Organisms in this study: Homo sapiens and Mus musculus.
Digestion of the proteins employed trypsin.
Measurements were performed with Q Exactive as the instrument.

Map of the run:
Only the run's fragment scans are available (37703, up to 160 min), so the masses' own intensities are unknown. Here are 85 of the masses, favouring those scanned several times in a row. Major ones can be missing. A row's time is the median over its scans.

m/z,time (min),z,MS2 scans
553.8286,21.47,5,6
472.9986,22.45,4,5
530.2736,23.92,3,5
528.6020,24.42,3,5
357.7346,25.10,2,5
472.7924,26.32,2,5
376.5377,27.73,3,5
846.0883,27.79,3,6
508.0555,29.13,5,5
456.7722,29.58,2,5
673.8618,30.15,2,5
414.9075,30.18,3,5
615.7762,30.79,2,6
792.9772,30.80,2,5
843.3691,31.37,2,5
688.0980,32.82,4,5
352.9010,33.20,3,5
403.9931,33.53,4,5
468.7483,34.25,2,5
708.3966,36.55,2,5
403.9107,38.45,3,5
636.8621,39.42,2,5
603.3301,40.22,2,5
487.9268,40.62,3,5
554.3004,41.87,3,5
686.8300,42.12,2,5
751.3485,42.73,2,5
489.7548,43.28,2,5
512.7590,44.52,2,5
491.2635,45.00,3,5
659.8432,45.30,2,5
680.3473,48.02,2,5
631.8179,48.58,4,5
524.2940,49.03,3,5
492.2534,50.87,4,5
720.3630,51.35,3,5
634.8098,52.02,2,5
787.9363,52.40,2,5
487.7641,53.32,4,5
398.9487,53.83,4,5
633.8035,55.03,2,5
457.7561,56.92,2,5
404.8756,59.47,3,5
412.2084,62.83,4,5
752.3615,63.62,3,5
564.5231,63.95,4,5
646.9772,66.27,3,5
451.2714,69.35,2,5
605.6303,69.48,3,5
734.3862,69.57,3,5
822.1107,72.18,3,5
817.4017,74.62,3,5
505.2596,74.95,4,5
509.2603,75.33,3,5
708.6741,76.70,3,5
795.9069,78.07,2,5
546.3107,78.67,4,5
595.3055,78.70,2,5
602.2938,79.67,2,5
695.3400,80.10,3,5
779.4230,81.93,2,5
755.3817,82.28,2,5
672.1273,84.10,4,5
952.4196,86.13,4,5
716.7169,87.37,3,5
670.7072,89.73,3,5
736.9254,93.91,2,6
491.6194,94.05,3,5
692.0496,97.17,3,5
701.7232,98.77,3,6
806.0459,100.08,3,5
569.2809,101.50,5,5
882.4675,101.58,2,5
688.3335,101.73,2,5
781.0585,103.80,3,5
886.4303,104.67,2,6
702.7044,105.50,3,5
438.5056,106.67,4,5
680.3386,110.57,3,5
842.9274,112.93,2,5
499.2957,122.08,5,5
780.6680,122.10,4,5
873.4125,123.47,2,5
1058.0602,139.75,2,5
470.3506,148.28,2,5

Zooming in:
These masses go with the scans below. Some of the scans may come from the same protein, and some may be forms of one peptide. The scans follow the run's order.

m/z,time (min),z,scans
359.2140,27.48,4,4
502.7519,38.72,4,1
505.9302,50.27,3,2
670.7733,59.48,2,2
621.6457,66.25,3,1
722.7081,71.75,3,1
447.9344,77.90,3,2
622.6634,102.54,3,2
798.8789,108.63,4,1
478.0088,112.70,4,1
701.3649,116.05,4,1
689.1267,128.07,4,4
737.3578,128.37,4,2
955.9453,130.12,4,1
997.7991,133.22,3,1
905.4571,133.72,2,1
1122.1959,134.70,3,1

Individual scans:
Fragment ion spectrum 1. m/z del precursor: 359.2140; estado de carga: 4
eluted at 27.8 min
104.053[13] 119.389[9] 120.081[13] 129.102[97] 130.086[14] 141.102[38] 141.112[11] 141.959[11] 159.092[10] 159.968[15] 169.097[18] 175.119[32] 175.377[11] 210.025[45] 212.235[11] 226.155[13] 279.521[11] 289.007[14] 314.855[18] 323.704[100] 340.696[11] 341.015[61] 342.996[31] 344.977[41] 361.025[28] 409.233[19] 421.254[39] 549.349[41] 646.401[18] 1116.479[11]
Matches: none found

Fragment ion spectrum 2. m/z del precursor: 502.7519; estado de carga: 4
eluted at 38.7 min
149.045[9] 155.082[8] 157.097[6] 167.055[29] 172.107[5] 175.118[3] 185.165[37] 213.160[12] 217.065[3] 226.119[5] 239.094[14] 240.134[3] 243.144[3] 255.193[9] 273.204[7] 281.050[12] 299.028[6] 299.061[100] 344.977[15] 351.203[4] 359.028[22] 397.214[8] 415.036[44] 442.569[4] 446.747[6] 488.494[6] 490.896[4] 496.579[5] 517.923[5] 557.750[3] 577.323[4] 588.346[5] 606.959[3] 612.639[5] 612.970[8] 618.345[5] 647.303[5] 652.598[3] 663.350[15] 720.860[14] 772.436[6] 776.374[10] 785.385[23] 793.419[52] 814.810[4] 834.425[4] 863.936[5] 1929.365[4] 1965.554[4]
Matches:
1. GPQGVEDGDRPQPSSKTPR, fairly confident, 90%
Protein: Corrinoid adenosyltransferase MMAB (MMAB, Q96EY8)
Peak assignments:
- b2, 155.082
- y1, 175.118
- y12+++, 442.569
- y18++++, 488.494
- y10++, 577.323
- y5, 588.346
- y12++, 663.350
- y13++, 720.860
- y7, 772.436
- y14-H2O++, 776.374
- y14++, 785.385

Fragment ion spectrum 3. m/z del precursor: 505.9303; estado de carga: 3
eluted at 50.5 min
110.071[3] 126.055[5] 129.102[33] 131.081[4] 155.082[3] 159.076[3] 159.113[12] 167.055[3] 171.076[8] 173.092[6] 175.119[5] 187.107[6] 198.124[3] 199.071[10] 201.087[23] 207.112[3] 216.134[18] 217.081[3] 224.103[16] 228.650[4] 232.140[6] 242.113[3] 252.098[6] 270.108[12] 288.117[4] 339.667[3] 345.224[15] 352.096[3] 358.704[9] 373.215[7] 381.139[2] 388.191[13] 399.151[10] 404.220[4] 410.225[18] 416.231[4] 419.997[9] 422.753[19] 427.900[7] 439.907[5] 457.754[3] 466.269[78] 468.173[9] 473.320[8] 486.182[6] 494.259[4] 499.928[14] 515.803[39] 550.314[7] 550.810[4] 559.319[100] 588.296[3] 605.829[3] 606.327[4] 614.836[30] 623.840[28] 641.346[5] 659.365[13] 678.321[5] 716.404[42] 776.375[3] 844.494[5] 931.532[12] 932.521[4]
Matches:
1. (pyro)-QSAESVSKGGEKLGR, confident, 99%
Protein: Mitochondrial import inner membrane translocase subunit TIM44 (TIMM44, O43615)
Peak assignments:
- internal SA-CO, 131.081
- internal SA, 159.076
- internal SV-CO, 159.113
- a2, 171.076
- internal AE-CO, 173.092
- y1, 175.119
- internal SV, 187.107
- internal SK-H2O, 198.124
- b2, 199.071
- internal AE, 201.087
- internal SK, 216.134
- internal ES, 217.081
- y4-NH3++, 228.650
- y2, 232.140
- a3, 242.113
- b3-H2O, 252.098
- b3, 270.108
- internal SAE, 288.117
- y3, 345.224
- y7++, 358.704
- b4-H2O, 381.139
- b4, 399.151
- y12+++, 416.231
- y8++, 422.753
- y13+++, 439.907
- y9-NH3++, 457.754
- y9++, 466.269
- b5-H2O, 468.173
- y4, 473.320
- b5, 486.182
- precursor-H2O+++, 499.928
- y10++, 515.803
- y11-H2O++, 550.314
- y11-NH3++, 550.810
- y11++, 559.319
- y12-H2O++, 614.836
- y12++, 623.840
- y13++, 659.365
- y7, 716.404
- y8, 844.494
- y9, 931.532

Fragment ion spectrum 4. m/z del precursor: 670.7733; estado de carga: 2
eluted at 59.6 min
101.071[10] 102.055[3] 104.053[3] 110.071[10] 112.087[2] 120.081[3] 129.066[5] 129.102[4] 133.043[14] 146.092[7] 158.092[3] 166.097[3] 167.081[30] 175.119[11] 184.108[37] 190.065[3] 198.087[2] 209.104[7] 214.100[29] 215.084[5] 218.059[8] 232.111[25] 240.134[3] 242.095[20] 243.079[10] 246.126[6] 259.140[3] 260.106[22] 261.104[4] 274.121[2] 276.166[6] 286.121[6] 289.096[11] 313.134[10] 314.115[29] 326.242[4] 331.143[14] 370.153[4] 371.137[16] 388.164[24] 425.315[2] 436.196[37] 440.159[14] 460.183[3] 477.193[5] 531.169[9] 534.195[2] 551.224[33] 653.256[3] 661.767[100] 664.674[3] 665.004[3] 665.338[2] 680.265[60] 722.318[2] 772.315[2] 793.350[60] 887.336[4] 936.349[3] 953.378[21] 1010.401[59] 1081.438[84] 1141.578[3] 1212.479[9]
Matches:
1. QMAGC(cam)LEDC(cam)TR, confident, 99%
Protein: DNA-directed RNA polymerase, mitochondrial (POLRMT, O00411)
Peak assignments:
- a1, 101.071
- immonium E, 102.055
- immonium M, 104.053
- immonium R-NH3, 112.087
- internal AG, 129.066
- immonium C(cam), 133.043
- y1-NH3, 158.092
- y1, 175.119
- internal GC(cam)-CO, 190.065
- internal GC(cam), 218.059
- a2, 232.111
- b2-H2O, 242.095
- b2-NH3, 243.079
- internal C(cam)L-CO, 246.126
- y2-NH3, 259.140
- b2, 260.106
- internal C(cam)L, 274.121
- y2, 276.166
- internal AGC(cam), 289.096
- b3-H2O, 313.134
- b3-NH3, 314.115
- b3, 331.143
- b4-H2O, 370.153
- b4-NH3, 371.137
- b4, 388.164
- y3, 436.196
- internal GC(cam)LE, 460.183
- y7++, 477.193
- b5-NH3, 531.169
- y4-NH3, 534.195
- y4, 551.224
- precursor-H2O++, 661.767
- y5, 680.265
- b7-H2O, 772.315
- y6, 793.350
- b8-H2O, 887.336
- y7-NH3, 936.349
- y7, 953.378
- y8, 1010.401
- y9, 1081.438
- y10, 1212.479

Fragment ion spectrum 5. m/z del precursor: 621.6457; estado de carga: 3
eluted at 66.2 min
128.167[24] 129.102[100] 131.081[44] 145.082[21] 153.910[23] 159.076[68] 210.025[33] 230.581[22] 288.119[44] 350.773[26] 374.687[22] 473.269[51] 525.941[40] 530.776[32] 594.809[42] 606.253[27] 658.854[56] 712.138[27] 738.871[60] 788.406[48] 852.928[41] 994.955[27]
Matches:
1. SAEVC(cam)KQDSPFSRVPR, fairly confident, 90%
Protein: A-kinase anchor protein 1, mitochondrial (AKAP1, Q92667)
Peak assignments:
- a2, 131.081
- b2, 159.076
- b3, 288.119
- y8++, 473.269
- y13+++, 525.941
- y9++, 530.776
- y10++, 594.809
- y11++, 658.854
- y12++, 738.871
- y13++, 788.406
- y14++, 852.928

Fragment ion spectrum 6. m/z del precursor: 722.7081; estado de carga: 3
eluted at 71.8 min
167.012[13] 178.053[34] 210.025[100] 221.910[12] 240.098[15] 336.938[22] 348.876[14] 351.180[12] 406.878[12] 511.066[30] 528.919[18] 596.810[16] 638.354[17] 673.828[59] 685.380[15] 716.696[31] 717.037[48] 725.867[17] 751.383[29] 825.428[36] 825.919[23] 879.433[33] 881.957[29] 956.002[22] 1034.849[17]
Matches:
1. QQFLSLEQANKGAPHSSPAR, fairly confident, 90%
Protein: Mitotic interactor and substrate of PLK1 (MISP, Q8IVT2)
Peak assignments:
- b2-NH3, 240.098
- y12++, 596.810
- precursor-H2O+++, 716.696
- precursor-NH3+++, 717.037
- y7, 751.383
- b15++, 825.428
- y9, 879.433
- y17++, 881.957

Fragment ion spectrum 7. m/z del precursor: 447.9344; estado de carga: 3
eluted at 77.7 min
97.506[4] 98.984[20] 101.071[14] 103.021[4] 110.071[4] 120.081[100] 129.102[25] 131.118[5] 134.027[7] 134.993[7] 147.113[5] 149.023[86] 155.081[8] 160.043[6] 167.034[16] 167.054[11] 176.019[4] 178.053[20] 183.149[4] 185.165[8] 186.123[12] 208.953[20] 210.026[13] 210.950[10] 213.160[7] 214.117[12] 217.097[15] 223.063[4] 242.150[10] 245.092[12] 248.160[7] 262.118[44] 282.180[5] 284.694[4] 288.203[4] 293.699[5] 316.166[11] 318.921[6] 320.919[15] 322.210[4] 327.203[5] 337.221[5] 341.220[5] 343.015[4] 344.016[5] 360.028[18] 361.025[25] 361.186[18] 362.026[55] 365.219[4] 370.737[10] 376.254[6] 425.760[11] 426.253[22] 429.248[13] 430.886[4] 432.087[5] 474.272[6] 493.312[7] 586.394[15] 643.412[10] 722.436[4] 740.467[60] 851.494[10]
Matches:
1. FNVIQPGPIKTK, confident, 99%
Protein: 2,4-dienoyl-CoA reductase [(3E)-enoyl-CoA-producing], mitochondrial (DECR1, Q16698)
Peak assignments:
- immonium Q, 101.071
- immonium F, 120.081
- y1-H2O, 129.102
- y1, 147.113
- b2-NH3, 245.092
- y2, 248.160
- b2, 262.118
- y5-H2O++, 284.694
- y5++, 293.699
- y6++, 322.210
- internal NVI, 327.203
- internal VIQ, 341.220
- b3, 361.186
- internal PGPI, 365.219
- y7++, 370.737
- y3, 376.254
- y8-H2O++, 425.760
- y8-NH3++, 426.253
- b4, 474.272
- internal PGPIK, 493.312
- y5, 586.394
- y6, 643.412
- y7, 740.467
- y8-NH3, 851.494

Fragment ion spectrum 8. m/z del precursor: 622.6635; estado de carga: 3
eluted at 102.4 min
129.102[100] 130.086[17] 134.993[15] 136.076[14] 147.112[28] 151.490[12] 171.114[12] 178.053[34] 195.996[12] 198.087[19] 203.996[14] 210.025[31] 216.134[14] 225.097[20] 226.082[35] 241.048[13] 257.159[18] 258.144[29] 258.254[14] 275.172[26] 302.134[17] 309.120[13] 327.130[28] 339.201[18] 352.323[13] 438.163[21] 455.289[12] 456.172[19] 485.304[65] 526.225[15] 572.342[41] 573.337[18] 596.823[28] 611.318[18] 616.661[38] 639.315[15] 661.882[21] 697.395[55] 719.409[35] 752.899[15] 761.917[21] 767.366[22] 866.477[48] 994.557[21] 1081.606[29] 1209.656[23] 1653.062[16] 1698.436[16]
Matches:
1. QNTEALQSKFFSPLQK, confident, 99%
Protein: 2,4-dienoyl-CoA reductase [(3E)-enoyl-CoA-producing], mitochondrial (DECR1, Q16698)
Peak assignments:
- y1-H2O, 129.102
- y1-NH3, 130.086
- y1, 147.112
- internal SK, 216.134
- b2-H2O, 225.097
- b2-NH3, 226.082
- y2-H2O, 257.159
- y2-NH3, 258.144
- y2, 275.172
- internal TEA, 302.134
- b3-NH3, 327.130
- internal PLQ, 339.201
- b4-NH3, 456.172
- y4, 485.304
- b5-H2O, 526.225
- y5, 572.342
- y10-NH3++, 596.823
- precursor-H2O+++, 616.661
- b6-H2O, 639.315
- y11++, 661.882
- y12++, 697.395
- y6, 719.409
- y13-H2O++, 752.899
- y13++, 761.917
- b7-H2O, 767.366
- y7, 866.477
- y8, 994.557
- y9, 1081.606
- y10, 1209.656

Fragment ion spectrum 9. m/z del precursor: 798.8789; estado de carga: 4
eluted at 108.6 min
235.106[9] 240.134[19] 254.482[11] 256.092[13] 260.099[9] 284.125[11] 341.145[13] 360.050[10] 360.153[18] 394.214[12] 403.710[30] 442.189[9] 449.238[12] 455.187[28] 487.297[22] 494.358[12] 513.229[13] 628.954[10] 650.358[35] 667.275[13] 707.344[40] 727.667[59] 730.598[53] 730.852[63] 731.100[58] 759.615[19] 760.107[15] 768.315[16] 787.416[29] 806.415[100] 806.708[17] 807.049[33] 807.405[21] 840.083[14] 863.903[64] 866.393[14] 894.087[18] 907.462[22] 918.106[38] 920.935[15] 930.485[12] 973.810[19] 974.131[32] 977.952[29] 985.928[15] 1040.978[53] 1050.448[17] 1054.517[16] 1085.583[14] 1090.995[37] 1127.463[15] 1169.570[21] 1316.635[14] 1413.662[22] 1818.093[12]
Matches:
1. ASDPAAYVSHLPVHQDGSC(cam)N(deam)GLQHYAALGR, fairly confident, 85%
Protein: DNA-directed RNA polymerase, mitochondrial (POLRMT, O00411)
Peak assignments:
- b3-H2O, 256.092
- y7++, 394.214
- b5, 442.189
- y5, 487.297
- b6, 513.229
- y17+++, 628.954
- y6, 650.358
- y27++++, 730.598
- y27++++ 13C, 730.852
- y27++++ 13C2, 731.100
- y7, 787.416
- y22+++, 806.708
- y22+++ 13C, 807.049
- y24+++, 894.087
- y27+++, 973.810
- y19++, 1040.978
- y10, 1085.583

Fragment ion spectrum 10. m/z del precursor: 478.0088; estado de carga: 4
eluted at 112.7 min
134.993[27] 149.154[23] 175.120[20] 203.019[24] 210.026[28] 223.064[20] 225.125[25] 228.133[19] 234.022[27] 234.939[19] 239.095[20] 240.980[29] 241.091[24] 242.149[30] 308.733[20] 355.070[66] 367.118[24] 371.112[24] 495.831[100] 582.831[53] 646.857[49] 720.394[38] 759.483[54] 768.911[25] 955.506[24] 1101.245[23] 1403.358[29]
Matches:
1. LQMPFQSGEFKALTRR, fairly confident, 90%
Protein: DNA-directed RNA polymerase, mitochondrial (POLRMT, O00411)
Peak assignments:
- y1, 175.120
- b2-NH3, 225.125
- b2, 242.149
- y10++, 582.831
- y11++, 646.857
- y12++, 720.394
- y13++, 768.911

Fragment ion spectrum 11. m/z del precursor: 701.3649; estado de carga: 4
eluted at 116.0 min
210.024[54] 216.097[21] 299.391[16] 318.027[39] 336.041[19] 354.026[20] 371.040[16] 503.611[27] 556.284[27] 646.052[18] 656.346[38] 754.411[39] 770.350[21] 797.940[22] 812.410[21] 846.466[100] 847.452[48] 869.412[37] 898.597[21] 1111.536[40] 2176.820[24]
Matches:
1. TRGYEYVLEPSPVSLPLDRPQETR, fairly confident, 90%
Protein: RCC1-like G exchanging factor-like protein (RCC1L, Q96I51)
Peak assignments:
- b9++, 556.284
- y11++, 656.346
- y13++, 754.411
- b6, 770.350
- y14++, 797.940
- y15++, 846.466
- b7, 869.412
- b9, 1111.536

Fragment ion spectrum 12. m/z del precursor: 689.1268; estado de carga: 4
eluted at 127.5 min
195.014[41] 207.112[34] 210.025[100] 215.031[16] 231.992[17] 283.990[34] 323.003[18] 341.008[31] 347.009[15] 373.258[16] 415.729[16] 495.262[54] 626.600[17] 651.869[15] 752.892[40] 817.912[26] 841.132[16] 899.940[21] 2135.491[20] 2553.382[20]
Matches: unidentified

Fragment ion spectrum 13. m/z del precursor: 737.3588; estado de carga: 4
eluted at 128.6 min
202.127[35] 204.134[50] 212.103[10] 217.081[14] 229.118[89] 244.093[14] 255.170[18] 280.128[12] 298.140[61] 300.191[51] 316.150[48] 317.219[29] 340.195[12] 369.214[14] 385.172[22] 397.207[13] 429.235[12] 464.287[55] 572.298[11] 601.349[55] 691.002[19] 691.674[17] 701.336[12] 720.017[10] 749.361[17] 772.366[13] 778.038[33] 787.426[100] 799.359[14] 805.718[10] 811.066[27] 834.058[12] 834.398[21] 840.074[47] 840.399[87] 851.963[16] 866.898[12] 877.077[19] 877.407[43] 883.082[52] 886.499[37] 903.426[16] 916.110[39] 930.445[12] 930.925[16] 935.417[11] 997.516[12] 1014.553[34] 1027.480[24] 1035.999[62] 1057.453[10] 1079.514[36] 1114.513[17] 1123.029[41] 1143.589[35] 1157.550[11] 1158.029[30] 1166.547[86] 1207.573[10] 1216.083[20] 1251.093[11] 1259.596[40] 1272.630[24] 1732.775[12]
Matches:
1. SLVESVSSSPNKESNEEEQVWHFLGK, confident, 99%
Protein: Inorganic pyrophosphatase 2, mitochondrial (PPA2, Q9H2U2)
Peak assignments:
- y2, 204.134
- internal PN, 212.103
- internal ES, 217.081
- internal VE, 229.118
- internal NE, 244.093
- internal VES-H2O, 298.140
- b3, 300.191
- internal VES, 316.150
- y3, 317.219
- internal PNK, 340.195
- b4, 429.235
- y4, 464.287
- y9++, 572.298
- y5, 601.349
- y17+++, 691.002
- y11++, 701.336
- y18+++, 720.017
- y12-H2O++, 749.361
- y20+++, 778.038
- y6, 787.426
- y21+++, 811.066
- y22+++, 840.074
- b23+++, 877.407
- y23+++, 883.082
- y7, 886.499
- y24+++, 916.110
- y15++, 930.445
- y8-NH3, 997.516
- y8, 1014.553
- y17-NH3++, 1027.480
- y17++, 1035.999
- y18++, 1079.514
- y19-NH3++, 1114.513
- y19++, 1123.029
- y9, 1143.589
- y20-H2O++, 1157.550
- y20-NH3++, 1158.029
- y20++, 1166.547
- y21-NH3++, 1207.573
- y21++, 1216.083
- y22-NH3++, 1251.093
- y22++, 1259.596
- y10, 1272.630

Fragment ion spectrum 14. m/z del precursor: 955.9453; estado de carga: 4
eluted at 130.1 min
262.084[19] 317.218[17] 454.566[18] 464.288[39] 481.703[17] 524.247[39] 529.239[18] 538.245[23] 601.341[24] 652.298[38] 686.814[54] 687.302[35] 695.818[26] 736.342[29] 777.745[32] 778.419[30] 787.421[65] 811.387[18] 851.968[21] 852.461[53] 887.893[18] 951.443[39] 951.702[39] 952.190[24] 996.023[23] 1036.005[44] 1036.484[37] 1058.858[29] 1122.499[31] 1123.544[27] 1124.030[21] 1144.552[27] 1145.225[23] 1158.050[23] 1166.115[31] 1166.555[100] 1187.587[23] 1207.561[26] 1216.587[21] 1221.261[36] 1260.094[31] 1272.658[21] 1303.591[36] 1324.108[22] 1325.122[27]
Against scan 13, the neutral mass is about 874.35 Da heavier. Recurring here: that scan's y3, y4, y5, y6, y10, y17++ and y20++. Shifted by that mass: scan 13's b4 to 1303.591 (b11 here).
Matches:
1. C(cam)TQEEARSLVESVSSSPNKESNEEEQVWHFLGK, fairly confident, 90%
Protein: Inorganic pyrophosphatase 2, mitochondrial (PPA2, Q9H2U2)
Peak assignments:
- b2, 262.084
- y3, 317.218
- y4, 464.288
- b8++, 481.703
- b9-H2O++, 529.239
- b9++, 538.245
- y5, 601.341
- b11++, 652.298
- b12-H2O++, 686.814
- b12-NH3++, 687.302
- b12++, 695.818
- b13-H2O++, 736.342
- y6, 787.421
- precursor-H2O++++, 951.443
- precursor-NH3++++, 951.702
- y17++, 1036.005
- b19-H2O++, 1036.484
- y30+++, 1144.552
- y20-NH3++, 1158.050
- y20++, 1166.555
- y21-NH3++, 1207.561
- y10, 1272.658
- b11, 1303.591
- y23++, 1324.108

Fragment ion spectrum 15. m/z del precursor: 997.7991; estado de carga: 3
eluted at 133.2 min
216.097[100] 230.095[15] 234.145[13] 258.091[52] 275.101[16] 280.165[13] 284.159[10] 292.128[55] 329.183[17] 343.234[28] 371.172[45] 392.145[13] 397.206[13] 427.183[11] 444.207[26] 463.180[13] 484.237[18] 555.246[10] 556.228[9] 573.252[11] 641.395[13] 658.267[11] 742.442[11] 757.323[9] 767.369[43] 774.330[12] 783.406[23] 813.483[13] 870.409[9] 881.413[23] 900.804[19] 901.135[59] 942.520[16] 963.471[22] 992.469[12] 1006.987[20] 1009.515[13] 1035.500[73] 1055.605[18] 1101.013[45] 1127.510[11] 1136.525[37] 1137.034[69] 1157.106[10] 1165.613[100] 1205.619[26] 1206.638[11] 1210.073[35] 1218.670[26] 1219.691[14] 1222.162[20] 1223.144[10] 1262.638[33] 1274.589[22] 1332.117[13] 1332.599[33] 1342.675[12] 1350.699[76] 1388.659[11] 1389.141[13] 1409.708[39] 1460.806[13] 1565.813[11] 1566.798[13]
Matches:
1. TNLDEFAMGSGSTDGVFGPVKNPWSYSK, confident, 99%
Protein: Glutamyl-tRNA(Gln) amidotransferase subunit A, mitochondrial (QRSL1, Q9H0R6)
Peak assignments:
- b2, 216.097
- y2, 234.145
- b3, 329.183
- internal PWS, 371.172
- internal DEF, 392.145
- y3, 397.206
- b4-NH3, 427.183
- b4, 444.207
- internal DEFA, 463.180
- y4, 484.237
- b5-H2O, 555.246
- b5-NH3, 556.228
- b5, 573.252
- y6, 767.369
- b7-NH3, 774.330
- y14++, 783.406
- y7, 881.413
- y18++, 963.471
- y8-NH3, 992.469
- y19++, 1006.987
- y8, 1009.515
- y20++, 1035.500
- y21++, 1101.013
- y22++, 1136.525
- y22++ 13C, 1137.034
- y10, 1205.619
- y23++, 1210.073
- y11, 1262.638
- y24++, 1274.589
- y25++, 1332.117
- y26++, 1388.659
- y12, 1409.708
- y14, 1565.813
Likely co-fragmented peptide: YQPC(cam)LPSTQEDVINKYLEATGQLPVK, 3+, precursor 997.84. Ions: b2 292.128, y3 343.234, y6 641.395, y7 742.442, y8 813.483, y9 942.520, y10 1055.605, y11 1218.670, y13 1460.806

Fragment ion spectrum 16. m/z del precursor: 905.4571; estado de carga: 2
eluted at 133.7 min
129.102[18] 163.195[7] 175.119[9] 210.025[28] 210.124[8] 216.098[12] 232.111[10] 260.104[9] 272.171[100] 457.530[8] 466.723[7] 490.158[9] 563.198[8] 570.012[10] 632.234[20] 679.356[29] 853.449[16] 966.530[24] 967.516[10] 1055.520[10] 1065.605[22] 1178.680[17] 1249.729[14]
Matches:
1. C(cam)VDDAAIVLGALAGPDPR, fairly confident, 90%
Protein: Glutamyl-tRNA(Gln) amidotransferase subunit A, mitochondrial (QRSL1, Q9H0R6)
Peak assignments:
- y1, 175.119
- a2, 232.111
- b2, 260.104
- y2, 272.171
- b4, 490.158
- b6, 632.234
- y9, 853.449
- y10, 966.530
- y11, 1065.605
- y12, 1178.680
- y13, 1249.729

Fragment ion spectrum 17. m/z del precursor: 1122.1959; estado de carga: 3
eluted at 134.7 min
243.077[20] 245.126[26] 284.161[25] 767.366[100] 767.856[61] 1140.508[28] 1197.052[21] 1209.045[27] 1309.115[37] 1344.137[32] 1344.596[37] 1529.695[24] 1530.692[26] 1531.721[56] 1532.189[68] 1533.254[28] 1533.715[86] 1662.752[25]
Matches:
1. STLPFMATVLESAEHSEPPQASSSMTAC(cam)GLAR with an M+1 precursor, tentative, 60%
Protein: Pancreatic progenitor cell differentiation and proliferation factor (PPDPF, Q9H3Y8), if the peptide is right
Peak assignments:
- b3-H2O, 284.161
- y15++, 767.366
- y11, 1140.508
- y26++, 1344.137
- y29++, 1531.721
- y15, 1533.715
- y16, 1662.752

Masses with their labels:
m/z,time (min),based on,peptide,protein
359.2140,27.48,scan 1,not assigned,-
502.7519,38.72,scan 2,GPQGVEDGDRPQPSSKTPR,MMAB
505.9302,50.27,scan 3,(pyro)-QSAESVSKGGEKLGR,TIMM44
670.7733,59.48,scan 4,QMAGC(cam)LEDC(cam)TR,POLRMT
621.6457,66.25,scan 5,SAEVC(cam)KQDSPFSRVPR,AKAP1
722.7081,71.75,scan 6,QQFLSLEQANKGAPHSSPAR,MISP
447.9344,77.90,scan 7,FNVIQPGPIKTK,DECR1
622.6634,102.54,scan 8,QNTEALQSKFFSPLQK,DECR1
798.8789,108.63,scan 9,ASDPAAYVSHLPVHQDGSC(cam)N(deam)GLQHYAALGR,POLRMT
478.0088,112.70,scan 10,LQMPFQSGEFKALTRR,POLRMT
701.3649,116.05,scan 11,TRGYEYVLEPSPVSLPLDRPQETR,RCC1L
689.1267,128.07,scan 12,not assigned,-
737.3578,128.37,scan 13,SLVESVSSSPNKESNEEEQVWHFLGK,PPA2
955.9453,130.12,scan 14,C(cam)TQEEARSLVESVSSSPNKESNEEEQVWHFLGK,PPA2
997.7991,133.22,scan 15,TNLDEFAMGSGSTDGVFGPVKNPWSYSK,QRSL1
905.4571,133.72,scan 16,C(cam)VDDAAIVLGALAGPDPR,QRSL1
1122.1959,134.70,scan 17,STLPFMATVLESAEHSEPPQASSSMTAC(cam)GLAR with an M+1 precursor (uncertain),"PPDPF, if the peptide is right"

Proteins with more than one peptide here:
- Scans 4, 9 and 10: 3 peptides of DNA-directed RNA polymerase, mitochondrial (POLRMT, O00411). These scans cover residues 144-159, 170-180 and 907-936 of its 1230 residues.
- Scans 7 and 8: 2 peptides of 2,4-dienoyl-CoA reductase [(3E)-enoyl-CoA-producing], mitochondrial (DECR1, Q16698). These scans cover residues 34-49 and 235-246 of its 335 residues.
- Scans 13 and 14: 2 peptides of Inorganic pyrophosphatase 2, mitochondrial (PPA2, Q9H2U2). These scans cover residues 302-334 of its 334 residues.
- Scans 15 and 16: 2 peptides of Glutamyl-tRNA(Gln) amidotransferase subunit A, mitochondrial (QRSL1, Q9H0R6). These scans cover residues 119-146 and 236-253 of its 528 residues.